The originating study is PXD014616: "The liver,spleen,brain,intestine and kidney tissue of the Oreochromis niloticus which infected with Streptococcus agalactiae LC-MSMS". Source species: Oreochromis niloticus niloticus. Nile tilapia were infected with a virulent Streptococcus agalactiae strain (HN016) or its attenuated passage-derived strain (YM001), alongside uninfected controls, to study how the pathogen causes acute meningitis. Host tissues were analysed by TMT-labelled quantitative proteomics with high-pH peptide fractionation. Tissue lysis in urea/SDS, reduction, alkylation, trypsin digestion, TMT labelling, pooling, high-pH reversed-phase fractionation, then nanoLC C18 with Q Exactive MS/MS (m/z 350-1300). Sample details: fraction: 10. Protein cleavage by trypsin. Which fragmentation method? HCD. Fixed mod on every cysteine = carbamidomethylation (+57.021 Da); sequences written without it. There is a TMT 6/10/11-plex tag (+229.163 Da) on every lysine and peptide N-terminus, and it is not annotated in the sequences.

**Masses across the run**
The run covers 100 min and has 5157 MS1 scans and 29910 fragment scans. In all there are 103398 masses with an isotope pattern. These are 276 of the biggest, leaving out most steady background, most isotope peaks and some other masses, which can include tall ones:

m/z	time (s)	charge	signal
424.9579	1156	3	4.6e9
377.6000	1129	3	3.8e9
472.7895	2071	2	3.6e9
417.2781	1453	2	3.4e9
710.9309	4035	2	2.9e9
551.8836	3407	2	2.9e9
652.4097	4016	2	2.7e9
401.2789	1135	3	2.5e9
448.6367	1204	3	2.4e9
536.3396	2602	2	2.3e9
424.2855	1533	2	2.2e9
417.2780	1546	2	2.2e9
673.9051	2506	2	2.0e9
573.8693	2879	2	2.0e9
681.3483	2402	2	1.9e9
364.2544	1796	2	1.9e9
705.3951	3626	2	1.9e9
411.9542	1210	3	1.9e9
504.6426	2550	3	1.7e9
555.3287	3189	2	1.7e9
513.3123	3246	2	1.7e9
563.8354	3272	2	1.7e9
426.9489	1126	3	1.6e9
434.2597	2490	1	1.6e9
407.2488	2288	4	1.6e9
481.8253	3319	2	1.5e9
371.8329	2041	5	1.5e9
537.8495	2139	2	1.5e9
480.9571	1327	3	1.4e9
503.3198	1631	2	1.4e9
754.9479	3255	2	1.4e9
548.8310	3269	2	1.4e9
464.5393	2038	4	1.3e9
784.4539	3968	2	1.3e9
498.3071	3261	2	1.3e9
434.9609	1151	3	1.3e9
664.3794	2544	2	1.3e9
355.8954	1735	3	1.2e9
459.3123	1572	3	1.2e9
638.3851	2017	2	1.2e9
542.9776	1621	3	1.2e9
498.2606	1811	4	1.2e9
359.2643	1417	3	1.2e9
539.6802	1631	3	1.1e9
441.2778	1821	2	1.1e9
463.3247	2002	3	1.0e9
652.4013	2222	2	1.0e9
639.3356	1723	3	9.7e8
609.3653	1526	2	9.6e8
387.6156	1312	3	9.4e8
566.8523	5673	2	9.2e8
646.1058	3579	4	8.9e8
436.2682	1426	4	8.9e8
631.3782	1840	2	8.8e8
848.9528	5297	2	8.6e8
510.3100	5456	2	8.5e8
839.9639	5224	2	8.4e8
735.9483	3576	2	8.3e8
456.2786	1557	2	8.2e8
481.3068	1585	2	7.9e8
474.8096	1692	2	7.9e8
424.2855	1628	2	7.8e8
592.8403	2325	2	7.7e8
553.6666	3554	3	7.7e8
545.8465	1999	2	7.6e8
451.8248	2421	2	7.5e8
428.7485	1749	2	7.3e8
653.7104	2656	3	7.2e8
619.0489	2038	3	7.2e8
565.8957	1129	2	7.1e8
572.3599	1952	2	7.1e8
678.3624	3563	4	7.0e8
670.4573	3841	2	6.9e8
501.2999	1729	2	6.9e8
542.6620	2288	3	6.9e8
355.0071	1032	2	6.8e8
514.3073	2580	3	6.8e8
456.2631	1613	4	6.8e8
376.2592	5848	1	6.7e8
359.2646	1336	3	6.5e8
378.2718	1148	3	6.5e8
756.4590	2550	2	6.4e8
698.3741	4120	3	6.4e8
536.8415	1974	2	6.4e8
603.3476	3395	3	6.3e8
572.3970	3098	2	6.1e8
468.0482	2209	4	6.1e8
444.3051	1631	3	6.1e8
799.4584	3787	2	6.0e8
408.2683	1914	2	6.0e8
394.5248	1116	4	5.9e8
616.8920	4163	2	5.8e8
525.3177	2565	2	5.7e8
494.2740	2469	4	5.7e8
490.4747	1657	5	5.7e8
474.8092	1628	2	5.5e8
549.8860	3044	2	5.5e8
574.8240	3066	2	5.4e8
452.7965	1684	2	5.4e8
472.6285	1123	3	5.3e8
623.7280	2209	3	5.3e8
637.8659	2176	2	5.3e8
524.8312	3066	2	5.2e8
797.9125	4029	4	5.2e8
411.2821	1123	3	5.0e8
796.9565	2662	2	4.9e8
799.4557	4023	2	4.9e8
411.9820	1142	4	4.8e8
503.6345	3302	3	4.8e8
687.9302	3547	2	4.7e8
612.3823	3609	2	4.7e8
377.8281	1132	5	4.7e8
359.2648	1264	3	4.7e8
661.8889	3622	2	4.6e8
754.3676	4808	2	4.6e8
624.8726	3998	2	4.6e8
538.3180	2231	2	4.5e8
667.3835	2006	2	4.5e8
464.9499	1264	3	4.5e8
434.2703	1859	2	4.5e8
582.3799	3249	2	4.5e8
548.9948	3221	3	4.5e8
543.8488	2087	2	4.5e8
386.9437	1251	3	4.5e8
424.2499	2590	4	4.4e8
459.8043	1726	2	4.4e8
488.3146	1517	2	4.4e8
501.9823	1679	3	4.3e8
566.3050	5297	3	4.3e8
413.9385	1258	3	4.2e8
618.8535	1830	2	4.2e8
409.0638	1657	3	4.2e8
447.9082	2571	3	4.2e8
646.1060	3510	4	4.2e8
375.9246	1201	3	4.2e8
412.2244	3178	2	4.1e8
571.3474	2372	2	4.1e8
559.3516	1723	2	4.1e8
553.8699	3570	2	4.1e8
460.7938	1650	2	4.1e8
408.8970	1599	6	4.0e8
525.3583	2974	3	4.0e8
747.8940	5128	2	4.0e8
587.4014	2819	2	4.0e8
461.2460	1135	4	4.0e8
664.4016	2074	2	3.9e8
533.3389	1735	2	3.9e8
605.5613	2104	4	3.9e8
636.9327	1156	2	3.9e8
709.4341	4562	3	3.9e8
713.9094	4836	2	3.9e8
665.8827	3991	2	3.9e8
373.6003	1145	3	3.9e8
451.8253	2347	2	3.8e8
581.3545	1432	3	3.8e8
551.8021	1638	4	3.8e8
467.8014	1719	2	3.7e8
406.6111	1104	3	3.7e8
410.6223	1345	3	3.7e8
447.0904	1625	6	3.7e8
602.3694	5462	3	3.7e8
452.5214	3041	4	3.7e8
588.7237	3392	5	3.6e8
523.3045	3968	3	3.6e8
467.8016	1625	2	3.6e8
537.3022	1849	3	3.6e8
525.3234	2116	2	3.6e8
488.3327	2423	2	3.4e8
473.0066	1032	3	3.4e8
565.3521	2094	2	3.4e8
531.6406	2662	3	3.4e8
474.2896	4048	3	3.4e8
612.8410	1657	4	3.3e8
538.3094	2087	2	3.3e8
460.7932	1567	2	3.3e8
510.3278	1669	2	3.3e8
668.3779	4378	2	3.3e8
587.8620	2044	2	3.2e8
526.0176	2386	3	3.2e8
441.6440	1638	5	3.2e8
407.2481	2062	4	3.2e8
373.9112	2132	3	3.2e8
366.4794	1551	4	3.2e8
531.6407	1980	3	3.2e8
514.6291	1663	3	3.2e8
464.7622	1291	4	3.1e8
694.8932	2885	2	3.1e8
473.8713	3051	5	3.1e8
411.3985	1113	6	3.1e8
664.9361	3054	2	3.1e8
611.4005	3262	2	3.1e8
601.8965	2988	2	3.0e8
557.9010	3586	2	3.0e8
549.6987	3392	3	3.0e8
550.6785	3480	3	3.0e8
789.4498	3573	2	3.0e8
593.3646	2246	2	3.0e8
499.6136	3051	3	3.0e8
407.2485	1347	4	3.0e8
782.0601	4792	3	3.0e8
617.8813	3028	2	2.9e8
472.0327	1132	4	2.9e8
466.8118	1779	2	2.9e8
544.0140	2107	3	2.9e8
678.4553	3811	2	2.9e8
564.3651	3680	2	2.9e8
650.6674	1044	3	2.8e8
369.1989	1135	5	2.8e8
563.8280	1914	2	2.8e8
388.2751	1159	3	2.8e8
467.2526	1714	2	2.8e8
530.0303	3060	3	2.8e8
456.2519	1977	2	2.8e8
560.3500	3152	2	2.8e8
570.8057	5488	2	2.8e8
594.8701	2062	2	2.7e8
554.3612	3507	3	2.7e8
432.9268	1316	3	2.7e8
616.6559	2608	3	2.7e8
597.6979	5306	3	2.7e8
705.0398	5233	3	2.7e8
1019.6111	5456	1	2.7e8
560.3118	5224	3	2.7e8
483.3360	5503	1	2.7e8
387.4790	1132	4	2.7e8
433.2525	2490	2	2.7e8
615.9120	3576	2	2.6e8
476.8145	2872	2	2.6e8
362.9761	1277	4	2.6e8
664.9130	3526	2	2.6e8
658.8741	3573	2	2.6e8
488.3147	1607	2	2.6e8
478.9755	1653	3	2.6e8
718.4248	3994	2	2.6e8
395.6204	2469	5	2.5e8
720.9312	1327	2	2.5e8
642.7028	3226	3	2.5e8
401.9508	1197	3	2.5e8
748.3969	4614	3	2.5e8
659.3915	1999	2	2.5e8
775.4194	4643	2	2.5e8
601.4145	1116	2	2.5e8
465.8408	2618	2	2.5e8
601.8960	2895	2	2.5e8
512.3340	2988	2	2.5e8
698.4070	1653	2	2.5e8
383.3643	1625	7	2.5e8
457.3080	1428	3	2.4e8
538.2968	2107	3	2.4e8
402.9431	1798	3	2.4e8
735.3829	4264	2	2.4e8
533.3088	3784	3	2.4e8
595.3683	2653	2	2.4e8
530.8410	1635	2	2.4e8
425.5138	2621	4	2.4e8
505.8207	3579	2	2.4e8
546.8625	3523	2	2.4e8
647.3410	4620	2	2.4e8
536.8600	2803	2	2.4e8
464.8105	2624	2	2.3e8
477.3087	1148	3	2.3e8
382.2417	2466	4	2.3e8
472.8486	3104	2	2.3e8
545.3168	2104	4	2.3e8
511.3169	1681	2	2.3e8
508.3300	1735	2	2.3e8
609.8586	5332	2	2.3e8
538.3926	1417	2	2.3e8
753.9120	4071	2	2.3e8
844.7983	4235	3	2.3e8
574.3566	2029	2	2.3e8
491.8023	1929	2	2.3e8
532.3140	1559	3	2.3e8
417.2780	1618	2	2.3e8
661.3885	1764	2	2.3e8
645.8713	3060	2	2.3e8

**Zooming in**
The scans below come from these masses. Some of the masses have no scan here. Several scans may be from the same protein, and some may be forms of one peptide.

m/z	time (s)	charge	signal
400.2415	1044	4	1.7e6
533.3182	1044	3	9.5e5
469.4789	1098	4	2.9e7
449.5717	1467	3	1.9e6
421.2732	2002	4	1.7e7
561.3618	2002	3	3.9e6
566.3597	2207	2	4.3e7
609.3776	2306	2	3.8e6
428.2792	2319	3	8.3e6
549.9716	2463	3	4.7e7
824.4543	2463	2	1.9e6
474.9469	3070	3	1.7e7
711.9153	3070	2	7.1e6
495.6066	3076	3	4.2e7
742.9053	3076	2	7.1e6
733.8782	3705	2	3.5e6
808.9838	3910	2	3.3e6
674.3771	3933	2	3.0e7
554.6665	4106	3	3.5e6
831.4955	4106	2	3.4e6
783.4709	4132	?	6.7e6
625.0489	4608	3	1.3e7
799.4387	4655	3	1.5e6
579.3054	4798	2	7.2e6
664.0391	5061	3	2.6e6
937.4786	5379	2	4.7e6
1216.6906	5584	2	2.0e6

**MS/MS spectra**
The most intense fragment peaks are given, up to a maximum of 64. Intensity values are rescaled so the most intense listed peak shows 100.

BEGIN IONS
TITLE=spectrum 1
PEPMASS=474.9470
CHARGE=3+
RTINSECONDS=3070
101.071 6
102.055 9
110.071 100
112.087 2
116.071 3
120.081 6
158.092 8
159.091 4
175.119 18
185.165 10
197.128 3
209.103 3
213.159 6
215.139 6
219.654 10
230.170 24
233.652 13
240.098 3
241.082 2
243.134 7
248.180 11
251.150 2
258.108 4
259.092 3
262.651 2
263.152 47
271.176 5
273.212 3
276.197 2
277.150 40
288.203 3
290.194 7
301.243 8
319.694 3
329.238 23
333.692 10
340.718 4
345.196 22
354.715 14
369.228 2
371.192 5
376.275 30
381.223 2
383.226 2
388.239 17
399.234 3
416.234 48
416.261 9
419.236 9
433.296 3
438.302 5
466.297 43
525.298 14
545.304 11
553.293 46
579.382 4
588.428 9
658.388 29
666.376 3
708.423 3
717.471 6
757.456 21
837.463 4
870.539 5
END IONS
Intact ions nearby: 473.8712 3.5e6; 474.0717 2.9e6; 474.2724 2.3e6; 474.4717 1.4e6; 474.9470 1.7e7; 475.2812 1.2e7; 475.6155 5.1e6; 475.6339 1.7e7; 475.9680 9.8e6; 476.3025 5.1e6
Peptide call: DAHLVLEQLR
Confidence: very strong, 99%
Runners-up: none found
Annotated peaks: y1 (175.119), y2 (288.203), y3 (416.261), y4 (545.304), y5 (658.388), y6 (757.456), y7 (870.539), b1 (345.196), b2 (416.234), b3 (553.293), b3++ (277.150), b4 (666.376), b4++ (333.692), b5++ (383.226), y1-NH3 (158.092), y2-NH3 (271.176), y3-NH3 (399.234), a2 (388.239), a3 (525.298), LV-CO internal (185.165), AH internal (209.103), LV internal (213.159), LE-CO internal (215.139), EQ-H2O internal (240.098), LE internal (243.134), HL internal (251.150), EQ internal (258.108), LEQ internal (371.192), immonium Q (101.071), immonium E (102.055), immonium H (110.071), immonium R-NH3 (112.087), intact tag (230.170)

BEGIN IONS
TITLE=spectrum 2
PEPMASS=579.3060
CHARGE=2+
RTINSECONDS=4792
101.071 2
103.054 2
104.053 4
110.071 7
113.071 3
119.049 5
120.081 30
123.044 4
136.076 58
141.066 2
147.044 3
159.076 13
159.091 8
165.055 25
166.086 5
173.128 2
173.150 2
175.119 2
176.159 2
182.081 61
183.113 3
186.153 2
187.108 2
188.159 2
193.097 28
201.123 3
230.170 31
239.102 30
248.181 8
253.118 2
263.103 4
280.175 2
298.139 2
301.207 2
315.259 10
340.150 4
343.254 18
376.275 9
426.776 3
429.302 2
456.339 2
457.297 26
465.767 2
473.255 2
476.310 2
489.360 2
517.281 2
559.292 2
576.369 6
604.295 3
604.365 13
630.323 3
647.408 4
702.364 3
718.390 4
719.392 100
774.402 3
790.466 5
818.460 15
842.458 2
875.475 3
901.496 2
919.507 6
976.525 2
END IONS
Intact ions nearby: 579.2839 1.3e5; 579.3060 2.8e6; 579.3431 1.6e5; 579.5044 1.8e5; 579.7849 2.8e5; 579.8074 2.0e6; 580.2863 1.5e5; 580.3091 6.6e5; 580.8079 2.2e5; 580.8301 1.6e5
Peptide call: INFDVTGY
Confidence: moderate, 70%
Runners-up: LNFDVTGY (very weak, 25%)
Annotated peaks (top candidate): y1 (182.081), y2 (239.102), y3 (340.150), b1 (343.254), b2 (457.297), b3 (604.365), b4 (719.392), b5 (818.460), b6 (919.507), b7 (976.525), b4-NH3 (702.364), b6-H2O (901.496), a1 (315.259), a2 (429.302), a3 (576.369), a5 (790.466), TG-H2O internal (141.066), TG internal (159.076), VT-CO internal (173.128), VT-H2O internal (183.113), VT internal (201.123), FD internal (263.103), immonium F (120.081), immonium Y (136.076), intact tag (230.170)

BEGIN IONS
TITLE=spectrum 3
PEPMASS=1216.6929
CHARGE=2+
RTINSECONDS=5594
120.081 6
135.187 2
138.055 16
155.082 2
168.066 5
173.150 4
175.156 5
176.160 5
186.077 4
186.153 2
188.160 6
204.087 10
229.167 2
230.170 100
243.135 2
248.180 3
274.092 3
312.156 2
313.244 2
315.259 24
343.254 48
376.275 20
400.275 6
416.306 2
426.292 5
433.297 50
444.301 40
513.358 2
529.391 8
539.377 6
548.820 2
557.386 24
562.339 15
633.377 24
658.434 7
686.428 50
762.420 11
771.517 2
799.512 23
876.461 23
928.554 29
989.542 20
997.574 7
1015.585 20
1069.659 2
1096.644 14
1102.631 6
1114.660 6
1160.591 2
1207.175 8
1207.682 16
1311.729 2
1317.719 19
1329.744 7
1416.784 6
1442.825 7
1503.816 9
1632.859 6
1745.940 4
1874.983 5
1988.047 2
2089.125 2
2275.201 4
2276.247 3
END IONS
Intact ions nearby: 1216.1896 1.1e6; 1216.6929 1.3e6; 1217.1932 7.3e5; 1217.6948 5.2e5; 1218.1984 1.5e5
Peptide call: ITIELESVTNLLNEAEGK at M+1
Confidence: very strong, 99%
Runners-up: none found
Annotated peaks: y1 (376.275), y2 (433.297), y3 (562.339), y4 (633.377), y5 (762.420), y6 (876.461), y7 (989.542), y8 (1102.631), y10 (1317.719), y11 (1416.784), y12 (1503.816), y13 (1632.859), y14 (1745.940), y15 (1874.983), y17 (2089.125), b1 (343.254), b2 (444.301), b3 (557.386), b4 (686.428), b5 (799.512), b6 (928.554), b7 (1015.585), b8 (1114.660), b10 (1329.744), b11 (1442.825), b2-H2O (426.292), b3-H2O (539.377), b7-H2O (997.574), b8-H2O (1096.644), b10-H2O (1311.729), a1 (315.259), a2 (416.306), a3 (529.391), a4 (658.434), a5 (771.517), p-H2O++ (1207.175), p-NH3++ (1207.682), IE internal (243.135), intact tag (230.170)

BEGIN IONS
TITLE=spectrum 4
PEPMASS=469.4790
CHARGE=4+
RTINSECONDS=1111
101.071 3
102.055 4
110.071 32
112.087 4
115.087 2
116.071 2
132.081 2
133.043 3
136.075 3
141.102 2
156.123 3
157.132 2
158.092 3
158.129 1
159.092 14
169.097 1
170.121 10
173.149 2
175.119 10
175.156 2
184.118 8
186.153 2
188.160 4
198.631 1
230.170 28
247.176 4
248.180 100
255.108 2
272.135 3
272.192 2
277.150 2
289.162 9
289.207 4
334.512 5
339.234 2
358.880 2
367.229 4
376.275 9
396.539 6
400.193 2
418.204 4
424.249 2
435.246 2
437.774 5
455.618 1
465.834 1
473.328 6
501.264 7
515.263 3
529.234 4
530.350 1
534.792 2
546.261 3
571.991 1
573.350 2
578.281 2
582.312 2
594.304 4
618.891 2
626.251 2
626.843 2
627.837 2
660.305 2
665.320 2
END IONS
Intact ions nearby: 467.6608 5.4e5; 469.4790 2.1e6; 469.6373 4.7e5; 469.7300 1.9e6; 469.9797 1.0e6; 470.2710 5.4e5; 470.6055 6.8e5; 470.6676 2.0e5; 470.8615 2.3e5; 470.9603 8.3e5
Peptide call: not identified

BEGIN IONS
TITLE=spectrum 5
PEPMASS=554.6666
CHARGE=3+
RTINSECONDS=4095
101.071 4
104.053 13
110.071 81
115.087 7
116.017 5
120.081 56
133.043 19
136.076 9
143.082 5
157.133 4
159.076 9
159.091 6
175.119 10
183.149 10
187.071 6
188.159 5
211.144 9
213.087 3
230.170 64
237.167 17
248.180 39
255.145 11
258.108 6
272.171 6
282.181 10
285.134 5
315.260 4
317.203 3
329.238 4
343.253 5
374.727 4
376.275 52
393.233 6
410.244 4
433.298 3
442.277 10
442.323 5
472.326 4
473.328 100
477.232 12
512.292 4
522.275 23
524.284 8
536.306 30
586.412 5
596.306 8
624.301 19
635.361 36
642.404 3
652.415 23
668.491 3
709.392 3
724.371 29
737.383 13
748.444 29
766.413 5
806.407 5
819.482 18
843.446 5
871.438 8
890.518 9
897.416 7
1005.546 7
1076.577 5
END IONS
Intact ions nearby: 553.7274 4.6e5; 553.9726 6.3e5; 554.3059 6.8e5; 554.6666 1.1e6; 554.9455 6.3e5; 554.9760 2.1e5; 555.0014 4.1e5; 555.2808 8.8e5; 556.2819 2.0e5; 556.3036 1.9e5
Peptide call: YEILAAN[Deamidated]AIPK
Confidence: very strong, 99%
Runners-up: none found
Annotated peaks: y1 (376.275), y2 (473.328), y2++ (237.167), y3 (586.412), b1 (393.233), b2 (522.275), b3 (635.361), b4 (748.444), b5 (819.482), b6 (890.518), b7 (1005.546), b8 (1076.577), AAN[Deamidated] internal (258.108), AIP internal (282.181), immonium Y (136.076), intact tag (230.170)

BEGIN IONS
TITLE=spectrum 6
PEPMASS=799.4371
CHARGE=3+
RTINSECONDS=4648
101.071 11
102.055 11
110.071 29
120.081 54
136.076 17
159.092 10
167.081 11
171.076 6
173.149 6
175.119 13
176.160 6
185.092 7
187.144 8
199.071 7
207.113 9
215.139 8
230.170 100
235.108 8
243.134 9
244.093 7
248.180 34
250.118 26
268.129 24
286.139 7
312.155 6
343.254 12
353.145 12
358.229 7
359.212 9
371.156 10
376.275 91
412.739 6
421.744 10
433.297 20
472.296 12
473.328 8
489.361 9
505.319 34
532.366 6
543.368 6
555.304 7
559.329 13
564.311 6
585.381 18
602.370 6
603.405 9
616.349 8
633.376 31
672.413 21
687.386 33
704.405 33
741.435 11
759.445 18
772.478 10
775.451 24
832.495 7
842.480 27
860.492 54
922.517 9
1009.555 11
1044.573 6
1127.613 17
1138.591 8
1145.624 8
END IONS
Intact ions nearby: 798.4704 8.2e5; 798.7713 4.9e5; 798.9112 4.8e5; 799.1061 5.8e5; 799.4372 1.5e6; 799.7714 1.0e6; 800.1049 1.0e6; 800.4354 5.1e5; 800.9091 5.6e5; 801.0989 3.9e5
Peptide call: ELLSSTPSTIESFAAQEK
Confidence: very strong, 99%
Runners-up: none found
Annotated peaks: y1 (376.275), y2 (505.319), y3 (633.376), y5 (775.451), y6 (922.517), y7 (1009.555), y8 (1138.591), b1 (359.212), b2 (472.296), b3 (585.381), b4 (672.413), b5 (759.445), b6 (860.492), b8 (1044.573), b9 (1145.624), y3-NH3 (616.349), y4-NH3 (687.386), b5-H2O (741.435), b6-H2O (842.480), b9-H2O (1127.613), a6 (832.495), PS-H2O internal (167.081), PS internal (185.092), TI-CO internal (187.144), SF-CO internal (207.113), TI internal (215.139), SF internal (235.108), IE internal (243.134), STP-H2O internal (268.129), STP internal (286.139), immonium Q (101.071), immonium E (102.055), immonium F (120.081), intact tag (230.170)

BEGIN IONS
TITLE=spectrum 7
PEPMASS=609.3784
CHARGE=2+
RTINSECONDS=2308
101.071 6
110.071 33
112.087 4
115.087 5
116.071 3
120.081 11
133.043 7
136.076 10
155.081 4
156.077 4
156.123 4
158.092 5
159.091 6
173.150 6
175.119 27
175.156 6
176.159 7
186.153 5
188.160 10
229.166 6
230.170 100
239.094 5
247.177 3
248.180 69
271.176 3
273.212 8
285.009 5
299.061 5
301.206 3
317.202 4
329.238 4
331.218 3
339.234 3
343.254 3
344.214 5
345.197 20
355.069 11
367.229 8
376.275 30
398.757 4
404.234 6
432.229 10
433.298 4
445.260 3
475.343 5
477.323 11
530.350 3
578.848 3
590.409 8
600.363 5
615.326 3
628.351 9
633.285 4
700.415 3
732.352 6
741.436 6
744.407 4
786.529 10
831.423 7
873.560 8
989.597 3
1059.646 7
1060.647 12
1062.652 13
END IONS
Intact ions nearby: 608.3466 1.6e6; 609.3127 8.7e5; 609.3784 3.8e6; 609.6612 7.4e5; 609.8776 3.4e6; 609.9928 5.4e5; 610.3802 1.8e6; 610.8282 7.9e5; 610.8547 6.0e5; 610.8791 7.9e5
Peptide call: DSPVLTK
Confidence: very strong, 99%
Runners-up: none found
Annotated peaks: y1 (376.275), y2 (477.323), y3 (590.409), y5 (786.529), y6 (873.560), b1 (345.197), b2 (432.229), b4 (628.351), b5 (741.436), a1 (317.202), a2 (404.234), intact tag (230.170)

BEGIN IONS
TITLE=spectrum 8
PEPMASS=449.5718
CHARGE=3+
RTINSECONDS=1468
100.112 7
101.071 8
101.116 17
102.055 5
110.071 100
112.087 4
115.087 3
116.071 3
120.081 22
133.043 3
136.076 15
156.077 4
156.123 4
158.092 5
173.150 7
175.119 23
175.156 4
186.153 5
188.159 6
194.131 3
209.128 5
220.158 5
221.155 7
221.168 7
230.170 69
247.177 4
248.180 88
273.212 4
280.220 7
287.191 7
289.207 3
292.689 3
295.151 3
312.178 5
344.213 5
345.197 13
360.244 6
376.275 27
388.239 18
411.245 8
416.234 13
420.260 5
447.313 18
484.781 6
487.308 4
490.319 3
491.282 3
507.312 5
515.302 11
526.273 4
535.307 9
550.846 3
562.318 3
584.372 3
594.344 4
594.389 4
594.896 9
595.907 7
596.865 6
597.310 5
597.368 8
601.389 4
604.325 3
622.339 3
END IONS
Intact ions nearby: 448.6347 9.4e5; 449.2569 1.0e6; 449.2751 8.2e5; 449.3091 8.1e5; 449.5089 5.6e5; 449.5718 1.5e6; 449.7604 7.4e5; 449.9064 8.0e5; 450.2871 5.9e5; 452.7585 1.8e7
Peptide call: GTFSQADVHR
Confidence: very strong, 99%
Runners-up: none found
Annotated peaks: y1 (175.119), y2 (312.178), y3 (411.245), y4 (526.273), y5 (597.310), b1 (287.191), b2 (388.239), b3 (535.307), b4 (622.339), y1-NH3 (158.092), y2-NH3 (295.151), b4-H2O (604.325), a2 (360.244), a3 (507.312), a4 (594.344), immonium Q (101.071), immonium H (110.071), immonium R-NH3 (112.087), immonium F (120.081), intact tag (230.170)

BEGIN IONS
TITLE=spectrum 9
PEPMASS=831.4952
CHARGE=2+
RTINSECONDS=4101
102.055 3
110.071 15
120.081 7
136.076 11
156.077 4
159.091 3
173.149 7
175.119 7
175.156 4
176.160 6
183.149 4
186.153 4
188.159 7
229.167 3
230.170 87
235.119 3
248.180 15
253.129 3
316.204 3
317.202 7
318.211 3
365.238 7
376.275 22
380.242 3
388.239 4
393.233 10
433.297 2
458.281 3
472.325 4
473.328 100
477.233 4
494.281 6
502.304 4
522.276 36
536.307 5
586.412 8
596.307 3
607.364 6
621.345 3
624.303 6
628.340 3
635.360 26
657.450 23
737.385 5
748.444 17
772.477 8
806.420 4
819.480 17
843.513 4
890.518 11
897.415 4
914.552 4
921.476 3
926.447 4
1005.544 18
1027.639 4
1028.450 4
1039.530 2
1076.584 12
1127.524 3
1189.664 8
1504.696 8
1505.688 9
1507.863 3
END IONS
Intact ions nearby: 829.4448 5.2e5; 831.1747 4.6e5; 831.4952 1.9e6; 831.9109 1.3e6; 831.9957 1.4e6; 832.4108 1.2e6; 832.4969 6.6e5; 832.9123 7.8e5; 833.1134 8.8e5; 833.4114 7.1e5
The same neutral mass as scan 5, in a different charge state and at about the same time. Shared peaks include scan 5's b4, b5, b6, b7, b8, y1, y2 and y3.
Peptide call: YEILAAN[Deamidated]AIPK
Confidence: very strong, 99%
Runners-up: none found
Annotated peaks: y1 (376.275), y2 (473.328), y3 (586.412), y4 (657.450), y5 (772.477), y6 (843.513), y7 (914.552), y8 (1027.639), b1 (393.233), b2 (522.276), b3 (635.360), b4 (748.444), b5 (819.480), b6 (890.518), b7 (1005.544), b8 (1076.584), b9 (1189.664), a1 (365.238), a2 (494.281), a3 (607.364), immonium E (102.055), immonium Y (136.076), intact tag (230.170)

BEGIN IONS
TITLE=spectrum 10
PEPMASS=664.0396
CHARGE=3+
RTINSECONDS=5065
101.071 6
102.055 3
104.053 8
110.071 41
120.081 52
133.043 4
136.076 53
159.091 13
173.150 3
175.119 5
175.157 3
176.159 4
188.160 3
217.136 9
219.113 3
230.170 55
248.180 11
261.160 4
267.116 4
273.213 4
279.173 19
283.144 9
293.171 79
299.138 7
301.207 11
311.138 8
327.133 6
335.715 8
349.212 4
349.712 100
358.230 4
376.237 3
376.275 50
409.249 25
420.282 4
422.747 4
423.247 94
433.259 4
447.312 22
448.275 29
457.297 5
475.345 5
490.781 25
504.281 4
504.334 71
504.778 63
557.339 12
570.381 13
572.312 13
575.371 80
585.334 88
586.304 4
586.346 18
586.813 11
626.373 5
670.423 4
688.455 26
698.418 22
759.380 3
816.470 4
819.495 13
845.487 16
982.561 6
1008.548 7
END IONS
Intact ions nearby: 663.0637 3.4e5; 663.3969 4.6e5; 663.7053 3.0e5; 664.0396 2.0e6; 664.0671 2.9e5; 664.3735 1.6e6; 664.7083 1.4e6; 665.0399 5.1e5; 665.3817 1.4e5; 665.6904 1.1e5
Peptide call: AFHIFYYMIAGAK
Confidence: very strong, 99%
Runners-up: none found
Annotated peaks: y1 (376.275), y2 (447.312), y3 (504.334), y4 (575.371), y5 (688.455), y6 (819.495), y7 (982.561), b1 (301.207), b2 (448.275), b3 (585.334), b3++ (293.171), b4 (698.418), b4++ (349.712), b5 (845.487), b5++ (423.247), b6 (1008.548), b6++ (504.778), a1 (273.213), a2 (420.282), a3 (557.339), a4 (670.423), IF internal (261.160), FY-CO internal (283.144), YY-CO internal (299.138), FY internal (311.138), YY internal (327.133), immonium M (104.053), immonium H (110.071), immonium F (120.081), immonium Y (136.076), intact tag (230.170)

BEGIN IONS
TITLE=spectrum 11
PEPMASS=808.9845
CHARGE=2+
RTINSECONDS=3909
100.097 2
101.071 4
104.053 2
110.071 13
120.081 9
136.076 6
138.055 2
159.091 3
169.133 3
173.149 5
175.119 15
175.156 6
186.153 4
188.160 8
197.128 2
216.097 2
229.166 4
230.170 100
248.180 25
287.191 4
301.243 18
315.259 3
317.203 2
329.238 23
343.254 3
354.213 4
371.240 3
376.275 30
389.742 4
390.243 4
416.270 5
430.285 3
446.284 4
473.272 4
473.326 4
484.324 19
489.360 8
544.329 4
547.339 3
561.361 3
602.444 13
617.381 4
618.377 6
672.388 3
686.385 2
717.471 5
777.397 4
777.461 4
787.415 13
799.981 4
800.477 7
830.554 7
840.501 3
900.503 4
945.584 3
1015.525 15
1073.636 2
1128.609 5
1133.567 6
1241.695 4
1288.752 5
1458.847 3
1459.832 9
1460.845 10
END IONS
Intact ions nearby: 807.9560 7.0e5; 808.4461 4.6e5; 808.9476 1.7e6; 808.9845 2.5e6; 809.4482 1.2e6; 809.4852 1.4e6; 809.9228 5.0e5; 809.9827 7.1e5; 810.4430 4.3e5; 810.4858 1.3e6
Peptide call: VSQQDLDLLK
Confidence: very strong, 99%
Runners-up: none found
Annotated peaks: y1 (376.275), y2 (489.360), y3 (602.444), y4 (717.471), y5 (830.554), y6 (945.584), y7 (1073.636), b1 (329.238), b2 (416.270), b3 (544.329), b4 (672.388), b5 (787.415), b6 (900.503), b7 (1015.525), b8 (1128.609), b9 (1241.695), a1 (301.243), p-H2O++ (799.981), p-NH3++ (800.477), immonium Q (101.071), intact tag (230.170)
Likely co-fragmented peptide: VTMTDQLDLPVR, 2+, precursor 808.95. Ions: y1 (175.119), y3 (371.240), b2 (430.285), y4 (484.324), b5 (777.397), b8 (1133.567)

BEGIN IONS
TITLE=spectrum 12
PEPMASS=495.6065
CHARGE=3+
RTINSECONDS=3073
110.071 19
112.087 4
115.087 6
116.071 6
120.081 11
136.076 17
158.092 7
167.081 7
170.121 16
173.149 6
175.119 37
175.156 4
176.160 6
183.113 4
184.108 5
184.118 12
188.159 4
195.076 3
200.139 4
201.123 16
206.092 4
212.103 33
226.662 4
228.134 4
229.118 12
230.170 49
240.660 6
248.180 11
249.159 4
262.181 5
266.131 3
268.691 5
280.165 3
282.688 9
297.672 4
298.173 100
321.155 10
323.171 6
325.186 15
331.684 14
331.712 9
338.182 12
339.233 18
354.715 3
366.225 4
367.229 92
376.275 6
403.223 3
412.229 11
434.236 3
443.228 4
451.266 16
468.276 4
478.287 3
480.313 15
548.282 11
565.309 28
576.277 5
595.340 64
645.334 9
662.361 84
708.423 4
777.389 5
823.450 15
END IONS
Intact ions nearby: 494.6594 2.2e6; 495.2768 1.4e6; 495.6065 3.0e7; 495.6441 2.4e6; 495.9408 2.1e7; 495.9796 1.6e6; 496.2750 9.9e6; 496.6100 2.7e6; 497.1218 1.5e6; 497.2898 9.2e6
Peptide call: HLDLDPNLYR
Confidence: very strong, 99%
Runners-up: none found
Annotated peaks: y1 (175.119), y2 (338.182), y3 (451.266), y4 (565.309), y5 (662.361), y5++ (331.684), y6 (777.389), b1 (367.229), b1++ (184.118), b2 (480.313), b2++ (240.660), b3 (595.340), b3++ (298.173), b4 (708.423), b4++ (354.715), b5 (823.450), b5++ (412.229), y1-NH3 (158.092), y2-NH3 (321.155), y3-NH3 (434.236), y4-NH3 (548.282), y5-NH3 (645.334), y5-NH3++ (323.171), b5-H2O++ (403.223), a1 (339.233), PN-CO internal (184.108), NL-CO internal (200.139), LD-CO internal (201.123), PN internal (212.103), NL internal (228.134), LD internal (229.118), PNL internal (325.186), immonium H (110.071), immonium R-NH3 (112.087), immonium Y (136.076), intact tag (230.170)

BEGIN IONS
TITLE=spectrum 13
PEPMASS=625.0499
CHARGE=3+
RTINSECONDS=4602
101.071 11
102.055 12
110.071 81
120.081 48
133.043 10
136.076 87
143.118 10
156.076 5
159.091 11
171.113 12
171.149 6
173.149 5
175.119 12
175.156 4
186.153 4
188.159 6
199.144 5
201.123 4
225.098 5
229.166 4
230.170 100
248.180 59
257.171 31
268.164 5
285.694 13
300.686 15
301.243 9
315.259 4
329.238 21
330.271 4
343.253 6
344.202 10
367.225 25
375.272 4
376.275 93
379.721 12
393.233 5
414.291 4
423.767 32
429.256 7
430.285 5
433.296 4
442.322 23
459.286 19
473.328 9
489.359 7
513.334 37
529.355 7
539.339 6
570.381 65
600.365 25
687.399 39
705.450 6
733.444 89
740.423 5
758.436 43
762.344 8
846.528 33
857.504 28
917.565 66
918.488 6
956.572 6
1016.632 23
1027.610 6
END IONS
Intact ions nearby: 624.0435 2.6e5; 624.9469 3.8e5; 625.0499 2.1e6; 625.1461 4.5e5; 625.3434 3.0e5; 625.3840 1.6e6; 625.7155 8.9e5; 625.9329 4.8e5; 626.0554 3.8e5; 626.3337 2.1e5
Peptide call: VIQYLAVVASSHK
Confidence: very strong, 99%
Runners-up: none found
Annotated peaks: y1 (376.275), y2 (513.334), y2++ (257.171), y3 (600.365), y3++ (300.686), y4 (687.399), y4++ (344.202), y5 (758.436), y5++ (379.721), y6 (857.504), y6++ (429.256), y7 (956.572), y8 (1027.610), b1 (329.238), b2 (442.322), b3 (570.381), b4 (733.444), b5 (846.528), b6 (917.565), b7 (1016.632), y5-H2O (740.423), a1 (301.243), a4 (705.450), AV-CO internal (143.118), AV internal (171.113), VV-CO internal (171.149), VV internal (199.144), SH internal (225.098), immonium Q (101.071), immonium H (110.071), immonium Y (136.076), intact tag (230.170)

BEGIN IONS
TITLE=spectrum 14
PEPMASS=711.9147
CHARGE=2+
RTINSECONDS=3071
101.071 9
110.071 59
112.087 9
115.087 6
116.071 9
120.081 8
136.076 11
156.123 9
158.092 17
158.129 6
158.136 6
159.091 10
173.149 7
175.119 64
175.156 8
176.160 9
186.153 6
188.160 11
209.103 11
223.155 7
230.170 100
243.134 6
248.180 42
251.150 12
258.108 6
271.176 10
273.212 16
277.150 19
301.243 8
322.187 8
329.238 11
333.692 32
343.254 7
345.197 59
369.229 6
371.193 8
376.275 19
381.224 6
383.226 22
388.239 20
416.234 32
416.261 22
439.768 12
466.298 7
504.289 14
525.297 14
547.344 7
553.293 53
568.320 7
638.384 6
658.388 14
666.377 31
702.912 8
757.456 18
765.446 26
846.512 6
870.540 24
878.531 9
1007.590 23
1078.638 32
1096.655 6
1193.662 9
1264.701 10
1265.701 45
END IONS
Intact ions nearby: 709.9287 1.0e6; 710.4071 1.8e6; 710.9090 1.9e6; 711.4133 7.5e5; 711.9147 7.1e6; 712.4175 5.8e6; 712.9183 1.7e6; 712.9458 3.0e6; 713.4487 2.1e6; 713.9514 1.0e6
Same neutral mass as scan 1, at another charge and at about the same time. Recurring here: that scan's b3, b4, b5++, y1, y3, y5, y6 and y7.
Peptide call: DAHLVLEQLR
Confidence: very strong, 99%
Runners-up: none found
Annotated peaks: y1 (175.119), y3 (416.261), y5 (658.388), y6 (757.456), y7 (870.540), y9 (1078.638), b1 (345.197), b2 (416.234), b3 (553.293), b4 (666.377), b5 (765.446), b5++ (383.226), b6 (878.531), b6++ (439.768), b7++ (504.289), b8++ (568.320), y1-NH3 (158.092), y2-NH3 (271.176), a2 (388.239), a3 (525.297), a4 (638.384), p-H2O++ (702.912), AH internal (209.103), HL-CO internal (223.155), LE internal (243.134), HL internal (251.150), EQ internal (258.108), AHL internal (322.187), LEQ internal (371.193), immonium Q (101.071), immonium H (110.071), immonium R-NH3 (112.087), intact tag (230.170)

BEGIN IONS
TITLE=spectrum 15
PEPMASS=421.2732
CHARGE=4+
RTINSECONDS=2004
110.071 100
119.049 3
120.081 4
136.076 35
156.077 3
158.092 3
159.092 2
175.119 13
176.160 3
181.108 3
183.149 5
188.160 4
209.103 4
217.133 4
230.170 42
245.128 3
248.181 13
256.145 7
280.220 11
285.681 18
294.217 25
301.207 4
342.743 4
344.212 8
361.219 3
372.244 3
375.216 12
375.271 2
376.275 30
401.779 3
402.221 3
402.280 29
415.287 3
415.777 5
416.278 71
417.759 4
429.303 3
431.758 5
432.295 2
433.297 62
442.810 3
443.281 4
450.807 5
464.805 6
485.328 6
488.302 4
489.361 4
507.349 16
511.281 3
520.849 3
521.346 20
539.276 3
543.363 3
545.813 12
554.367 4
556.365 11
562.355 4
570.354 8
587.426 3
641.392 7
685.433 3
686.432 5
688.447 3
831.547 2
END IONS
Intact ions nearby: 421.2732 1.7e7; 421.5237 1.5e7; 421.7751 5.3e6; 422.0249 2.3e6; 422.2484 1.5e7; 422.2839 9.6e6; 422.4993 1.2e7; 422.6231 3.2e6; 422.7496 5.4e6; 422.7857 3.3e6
Peptide call: KPFPIAHGK
Confidence: very strong, 99%
Runners-up: none found
Annotated peaks: y1 (376.275), y2 (433.297), y3 (570.354), y3++ (285.681), y4 (641.392), b1 (587.426), b1++ (294.217), b2++ (342.743), b3 (831.547), b3++ (416.278), b4++ (464.805), b5++ (521.346), y2-H2O (415.287), y6-NH3++ (417.759), AH-CO internal (181.108), AH internal (209.103), PF-CO internal (217.133), PF internal (245.128), immonium H (110.071), immonium F (120.081), intact tag (230.170)

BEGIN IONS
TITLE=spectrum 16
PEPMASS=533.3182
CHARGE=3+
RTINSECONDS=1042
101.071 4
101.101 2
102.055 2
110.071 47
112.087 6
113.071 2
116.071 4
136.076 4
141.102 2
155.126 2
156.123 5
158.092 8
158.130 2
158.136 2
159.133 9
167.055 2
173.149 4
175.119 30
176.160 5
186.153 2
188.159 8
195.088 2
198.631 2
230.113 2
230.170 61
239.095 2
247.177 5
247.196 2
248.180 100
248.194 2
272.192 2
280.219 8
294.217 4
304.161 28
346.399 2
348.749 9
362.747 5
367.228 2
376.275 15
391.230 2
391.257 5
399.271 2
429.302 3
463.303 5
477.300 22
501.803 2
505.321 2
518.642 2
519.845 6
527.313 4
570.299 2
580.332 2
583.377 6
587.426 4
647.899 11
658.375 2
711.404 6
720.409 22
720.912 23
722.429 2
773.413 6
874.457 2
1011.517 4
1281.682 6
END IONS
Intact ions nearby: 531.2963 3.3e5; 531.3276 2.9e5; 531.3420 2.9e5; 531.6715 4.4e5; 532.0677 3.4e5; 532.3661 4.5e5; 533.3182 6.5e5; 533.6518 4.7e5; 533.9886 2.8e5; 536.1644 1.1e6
Peptide call: KHTQIVEER
Confidence: very strong, 99%
Runners-up: none found
Annotated peaks: y1 (175.119), y2 (304.161), y6 (773.413), y7 (874.457), y8 (1011.517), b1 (587.426), b1++ (294.217), b2++ (362.747), b4++ (477.300), b6++ (583.377), b7++ (647.899), y1-NH3 (158.092), p-H2O+++ (527.313), immonium Q (101.071), immonium E (102.055), immonium H (110.071), immonium R-NH3 (112.087), intact tag (230.170)

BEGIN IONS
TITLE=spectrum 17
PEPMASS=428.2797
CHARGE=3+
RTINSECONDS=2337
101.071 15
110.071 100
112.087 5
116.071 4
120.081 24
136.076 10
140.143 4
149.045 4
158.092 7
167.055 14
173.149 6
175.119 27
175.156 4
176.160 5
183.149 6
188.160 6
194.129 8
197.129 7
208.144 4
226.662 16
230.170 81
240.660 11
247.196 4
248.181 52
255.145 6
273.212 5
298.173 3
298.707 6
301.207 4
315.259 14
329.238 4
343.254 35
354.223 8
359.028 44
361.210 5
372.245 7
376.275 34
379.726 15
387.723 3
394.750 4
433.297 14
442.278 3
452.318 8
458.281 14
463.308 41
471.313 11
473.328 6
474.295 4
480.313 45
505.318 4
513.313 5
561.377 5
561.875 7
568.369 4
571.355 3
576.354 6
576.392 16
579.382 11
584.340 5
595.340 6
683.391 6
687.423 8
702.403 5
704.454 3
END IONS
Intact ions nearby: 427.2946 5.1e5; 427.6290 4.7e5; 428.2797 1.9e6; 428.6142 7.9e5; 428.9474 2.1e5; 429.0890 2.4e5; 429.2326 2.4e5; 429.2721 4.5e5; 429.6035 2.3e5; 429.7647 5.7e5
Peptide call: IHVQISK
Confidence: very strong, 99%
Runners-up: none found
Annotated peaks: y1 (376.275), y2 (463.308), y3 (576.392), y4 (704.454), b1 (343.254), b2 (480.313), b2++ (240.660), b3 (579.382), b4++ (354.223), y4-NH3 (687.423), b3-H2O (561.377), a1 (315.259), a2 (452.318), immonium Q (101.071), immonium H (110.071), intact tag (230.170)

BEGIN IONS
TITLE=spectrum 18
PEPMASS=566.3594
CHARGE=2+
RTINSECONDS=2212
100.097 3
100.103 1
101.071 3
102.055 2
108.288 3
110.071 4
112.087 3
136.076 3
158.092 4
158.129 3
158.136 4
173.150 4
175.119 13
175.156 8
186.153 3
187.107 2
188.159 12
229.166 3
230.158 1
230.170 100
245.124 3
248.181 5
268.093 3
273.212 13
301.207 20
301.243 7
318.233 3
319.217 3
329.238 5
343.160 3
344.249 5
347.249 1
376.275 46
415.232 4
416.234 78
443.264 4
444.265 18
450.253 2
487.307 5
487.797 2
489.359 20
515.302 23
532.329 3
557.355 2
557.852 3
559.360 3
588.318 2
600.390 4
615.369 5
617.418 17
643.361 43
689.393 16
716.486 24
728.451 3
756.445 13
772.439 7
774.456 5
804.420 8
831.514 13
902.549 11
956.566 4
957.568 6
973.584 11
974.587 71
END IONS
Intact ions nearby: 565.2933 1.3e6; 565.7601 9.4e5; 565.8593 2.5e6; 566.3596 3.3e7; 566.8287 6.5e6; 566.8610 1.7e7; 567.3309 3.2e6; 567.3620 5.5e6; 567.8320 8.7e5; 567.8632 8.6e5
Peptide call: not identified

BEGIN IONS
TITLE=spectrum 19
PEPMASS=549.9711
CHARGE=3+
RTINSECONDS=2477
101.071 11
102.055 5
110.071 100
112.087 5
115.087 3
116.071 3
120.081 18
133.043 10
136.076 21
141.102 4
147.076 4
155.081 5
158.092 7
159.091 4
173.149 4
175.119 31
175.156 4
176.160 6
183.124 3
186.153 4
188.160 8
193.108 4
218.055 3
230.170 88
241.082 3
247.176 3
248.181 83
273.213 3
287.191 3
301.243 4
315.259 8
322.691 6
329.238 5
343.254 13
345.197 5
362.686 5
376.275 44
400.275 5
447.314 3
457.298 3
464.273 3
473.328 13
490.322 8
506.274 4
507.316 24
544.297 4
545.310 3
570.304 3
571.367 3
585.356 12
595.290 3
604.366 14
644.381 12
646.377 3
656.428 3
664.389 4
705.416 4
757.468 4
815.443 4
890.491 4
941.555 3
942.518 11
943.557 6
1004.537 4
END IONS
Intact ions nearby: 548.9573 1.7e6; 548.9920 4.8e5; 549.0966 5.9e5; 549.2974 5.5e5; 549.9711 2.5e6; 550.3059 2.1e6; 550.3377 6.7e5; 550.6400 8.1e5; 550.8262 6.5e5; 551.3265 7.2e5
Peptide call: LFNTQGNHMK
Confidence: very strong, 99%
Runners-up: none found
Annotated peaks: y1 (376.275), y2 (507.316), y3 (644.381), y3++ (322.691), y5 (815.443), b1 (343.254), b2 (490.322), b3 (604.366), b4 (705.416), b6 (890.491), b7 (1004.537), a1 (315.259), p-NH3+++ (544.297), immonium Q (101.071), immonium H (110.071), immonium F (120.081), intact tag (230.170)

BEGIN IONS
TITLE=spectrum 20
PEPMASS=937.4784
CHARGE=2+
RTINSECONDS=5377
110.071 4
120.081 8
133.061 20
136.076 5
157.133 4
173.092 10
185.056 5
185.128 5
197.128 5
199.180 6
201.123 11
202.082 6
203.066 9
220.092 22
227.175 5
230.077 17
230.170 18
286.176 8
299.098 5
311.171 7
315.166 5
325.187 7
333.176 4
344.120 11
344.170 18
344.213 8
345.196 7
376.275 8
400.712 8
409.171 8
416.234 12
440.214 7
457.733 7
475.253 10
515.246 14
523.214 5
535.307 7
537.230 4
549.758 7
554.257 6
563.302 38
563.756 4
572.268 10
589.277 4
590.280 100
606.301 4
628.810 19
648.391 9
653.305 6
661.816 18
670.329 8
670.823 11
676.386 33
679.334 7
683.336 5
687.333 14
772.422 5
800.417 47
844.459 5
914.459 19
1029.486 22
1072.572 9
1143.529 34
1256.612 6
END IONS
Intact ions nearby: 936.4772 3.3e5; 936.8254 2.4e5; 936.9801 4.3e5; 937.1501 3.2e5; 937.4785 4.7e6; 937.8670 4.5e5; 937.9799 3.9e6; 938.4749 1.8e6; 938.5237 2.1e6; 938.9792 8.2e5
Peptide call: NMDPLNDNITALLSN
Confidence: very strong, 99%
Runners-up: none found
Annotated peaks: y1 (133.061), y2 (220.092), y3 (333.176), b1 (344.213), b2 (475.253), b3 (590.280), b4 (687.333), b5 (800.417), b6 (914.459), b7 (1029.486), b8 (1143.529), b9 (1256.612), y2-H2O (202.082), y2-NH3 (203.066), y3-H2O (315.166), b3-H2O (572.268), a5 (772.422), AL-CO internal (157.133), TA internal (173.092), AL internal (185.128), LL-CO internal (199.180), LS internal (201.123), LL internal (227.175), ND internal (230.077), ITA internal (286.176), PLN internal (325.187), NDN internal (344.120), DPLN internal (440.214), PLNDN internal (554.257), intact tag (230.170)

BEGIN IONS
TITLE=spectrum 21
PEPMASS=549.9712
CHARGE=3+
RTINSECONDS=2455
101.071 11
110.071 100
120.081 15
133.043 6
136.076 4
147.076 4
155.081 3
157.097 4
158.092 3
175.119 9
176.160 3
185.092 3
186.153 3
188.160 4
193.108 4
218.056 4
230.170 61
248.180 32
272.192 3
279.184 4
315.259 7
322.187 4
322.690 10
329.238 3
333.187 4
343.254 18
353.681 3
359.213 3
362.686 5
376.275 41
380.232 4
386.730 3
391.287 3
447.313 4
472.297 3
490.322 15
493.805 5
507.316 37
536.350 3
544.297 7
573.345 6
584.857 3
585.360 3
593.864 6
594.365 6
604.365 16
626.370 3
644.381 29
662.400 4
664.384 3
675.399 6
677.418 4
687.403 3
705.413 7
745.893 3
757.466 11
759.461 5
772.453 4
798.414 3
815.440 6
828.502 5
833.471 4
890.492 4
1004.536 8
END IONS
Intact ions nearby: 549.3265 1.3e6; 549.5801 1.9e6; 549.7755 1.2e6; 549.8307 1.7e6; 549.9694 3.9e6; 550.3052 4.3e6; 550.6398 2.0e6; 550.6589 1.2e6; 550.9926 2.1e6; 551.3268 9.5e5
Same precursor as scan 19 and at about the same time. The peaks in common include that scan's b4, b6, b7, y1, y2, y3, y3++ and y5.
Peptide call: LFNTQGNHMK
Confidence: very strong, 99%
Runners-up: none found
Annotated peaks: y1 (376.275), y2 (507.316), y3 (644.381), y3++ (322.690), y5 (815.440), b1 (343.254), b2 (490.322), b3 (604.365), b4 (705.413), b5 (833.471), b6 (890.492), b7 (1004.536), y5-NH3 (798.414), b4-H2O (687.403), a1 (315.259), a4 (677.418), p-NH3+++ (544.297), immonium Q (101.071), immonium H (110.071), immonium F (120.081), intact tag (230.170)

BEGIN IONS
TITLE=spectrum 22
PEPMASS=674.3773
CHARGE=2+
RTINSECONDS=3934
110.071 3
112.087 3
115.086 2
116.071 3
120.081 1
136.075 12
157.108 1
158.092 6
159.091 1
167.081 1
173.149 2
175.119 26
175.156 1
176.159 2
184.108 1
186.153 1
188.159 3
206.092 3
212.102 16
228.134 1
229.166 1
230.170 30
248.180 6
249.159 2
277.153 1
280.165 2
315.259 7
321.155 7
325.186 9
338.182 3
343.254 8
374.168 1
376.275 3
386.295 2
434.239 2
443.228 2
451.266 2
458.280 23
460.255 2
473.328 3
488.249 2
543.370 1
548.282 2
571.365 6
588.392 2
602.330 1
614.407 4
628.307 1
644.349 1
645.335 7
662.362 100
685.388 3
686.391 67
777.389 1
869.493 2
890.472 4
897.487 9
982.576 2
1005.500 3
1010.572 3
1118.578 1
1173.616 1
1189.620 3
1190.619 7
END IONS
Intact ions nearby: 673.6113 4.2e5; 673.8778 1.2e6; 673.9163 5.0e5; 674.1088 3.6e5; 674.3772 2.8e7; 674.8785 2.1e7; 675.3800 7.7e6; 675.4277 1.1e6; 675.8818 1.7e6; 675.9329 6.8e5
Against scan 12, the neutral mass is about 137.06 Da lighter. Recurring here: scan 12's y1, y2, y3, y5 and y6. Moved by the same mass: scan 12's b2 to 343.254 (b1 here), b3 to 458.280 (b2 here), b4 to 571.365 (b3 here), b5 to 686.391 (b4 here).
Peptide call: LDLDPNLYR
Confidence: very strong, 99%
Runners-up: none found
Annotated peaks: y1 (175.119), y2 (338.182), y3 (451.266), y5 (662.362), y6 (777.389), y7 (890.472), y8 (1005.500), b1 (343.254), b2 (458.280), b3 (571.365), b4 (686.391), b6 (897.487), b7 (1010.572), y1-H2O (157.108), y1-NH3 (158.092), y2-NH3 (321.155), y3-NH3 (434.239), y4-NH3 (548.282), y5-NH3 (645.335), a1 (315.259), a3 (543.370), a6 (869.493), a7 (982.576), PN-CO internal (184.108), PN internal (212.102), NL internal (228.134), LY-CO internal (249.159), LY internal (277.153), PNL internal (325.186), PNLY internal (488.249), immonium R-NH3 (112.087), immonium Y (136.075), intact tag (230.170)

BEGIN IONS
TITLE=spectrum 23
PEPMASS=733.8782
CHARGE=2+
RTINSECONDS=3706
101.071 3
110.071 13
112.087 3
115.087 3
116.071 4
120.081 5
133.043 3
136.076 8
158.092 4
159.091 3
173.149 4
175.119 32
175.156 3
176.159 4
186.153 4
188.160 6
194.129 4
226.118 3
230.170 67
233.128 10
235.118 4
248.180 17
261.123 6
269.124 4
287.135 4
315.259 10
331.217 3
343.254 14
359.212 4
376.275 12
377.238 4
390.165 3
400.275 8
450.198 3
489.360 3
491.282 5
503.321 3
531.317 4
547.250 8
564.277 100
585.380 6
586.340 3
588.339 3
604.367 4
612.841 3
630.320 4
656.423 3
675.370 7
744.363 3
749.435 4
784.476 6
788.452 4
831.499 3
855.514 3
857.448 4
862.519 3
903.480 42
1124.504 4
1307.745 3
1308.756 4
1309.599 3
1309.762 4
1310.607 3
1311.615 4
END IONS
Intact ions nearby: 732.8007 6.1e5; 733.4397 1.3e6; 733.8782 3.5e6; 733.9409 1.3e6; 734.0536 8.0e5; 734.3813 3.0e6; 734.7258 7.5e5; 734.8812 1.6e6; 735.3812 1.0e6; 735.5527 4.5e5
Peptide call: LGMGSLDPYER
Confidence: very strong, 99%
Runners-up: none found
Annotated peaks: y1 (175.119), y4 (564.277), y10 (1124.504), b1 (343.254), b2 (400.275), b3 (531.317), b4 (588.339), b5 (675.370), b6 (788.452), b7 (903.480), y1-NH3 (158.092), y2-NH3 (287.135), y3-NH3 (450.198), y4-NH3 (547.250), a1 (315.259), a3 (503.321), PY-CO internal (233.128), PY internal (261.123), PYE internal (390.165), immonium R-NH3 (112.087), immonium Y (136.076), intact tag (230.170)

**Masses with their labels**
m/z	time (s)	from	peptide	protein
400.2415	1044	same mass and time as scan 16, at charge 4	KHTQIVEER	MYH11
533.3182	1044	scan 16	KHTQIVEER	MYH11
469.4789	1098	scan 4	no label	-
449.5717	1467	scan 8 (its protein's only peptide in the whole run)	GTFSQADVHR	rela (rests on one peptide)
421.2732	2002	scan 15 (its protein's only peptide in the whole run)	KPFPIAHGK	uchl3 (rests on one peptide)
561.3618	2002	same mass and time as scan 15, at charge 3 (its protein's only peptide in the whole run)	KPFPIAHGK	uchl3 (rests on one peptide)
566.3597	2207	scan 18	no label	-
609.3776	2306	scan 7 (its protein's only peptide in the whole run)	DSPVLTK	LPCAT3 (rests on one peptide)
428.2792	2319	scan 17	IHVQISK	RNA binding motif protein 4.3 (A0A669C8E1)
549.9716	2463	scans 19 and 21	LFNTQGNHMK	MYH11
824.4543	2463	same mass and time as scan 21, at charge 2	LFNTQGNHMK	MYH11
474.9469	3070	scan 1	DAHLVLEQLR	MYH11
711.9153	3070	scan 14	DAHLVLEQLR	MYH11
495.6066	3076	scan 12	HLDLDPNLYR	MYH11
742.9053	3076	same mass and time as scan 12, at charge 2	HLDLDPNLYR	MYH11
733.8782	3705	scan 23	LGMGSLDPYER	RNA binding motif protein 4.3 (A0A669C8E1)
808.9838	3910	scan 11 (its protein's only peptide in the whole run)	VSQQDLDLLK	NUP205 (rests on one peptide)
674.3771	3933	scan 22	LDLDPNLYR	MYH11
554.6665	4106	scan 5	YEILAAN[Deamidated]AIPK	MYH11
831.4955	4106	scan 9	YEILAAN[Deamidated]AIPK	MYH11
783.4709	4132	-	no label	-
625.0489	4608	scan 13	VIQYLAVVASSHK	MYH11
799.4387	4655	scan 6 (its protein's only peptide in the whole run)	ELLSSTPSTIESFAAQEK	LUC7L3 (rests on one peptide)
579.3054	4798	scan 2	INFDVTGY (I or L uncertain)	MYH11
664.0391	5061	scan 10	AFHIFYYMIAGAK	MYH11
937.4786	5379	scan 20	NMDPLNDNITALLSN	MYH11
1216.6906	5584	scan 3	ITIELESVTNLLNEAEGK at M+1	MYH11

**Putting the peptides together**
- Scans 1, 2, 3, 5, 9, 10, 12, 13, 14, 16, 19, 20, 21 and 22: 11 peptides of Myosin, heavy chain 11a, smooth muscle (MYH11, A0A669CGZ8). These scans cover residues 190-202, 255-262, 287-299, 560-569, 602-616, 698-707, 735-745, 760-769, 888-896 and 1292-1309 of its 1978 residues.
- Scans 17 and 23: 2 peptides of RNA binding motif protein 4.3 (LOC100701112, A0A669C8E1). These scans cover residues 140-146 and 259-269 of its 358 residues.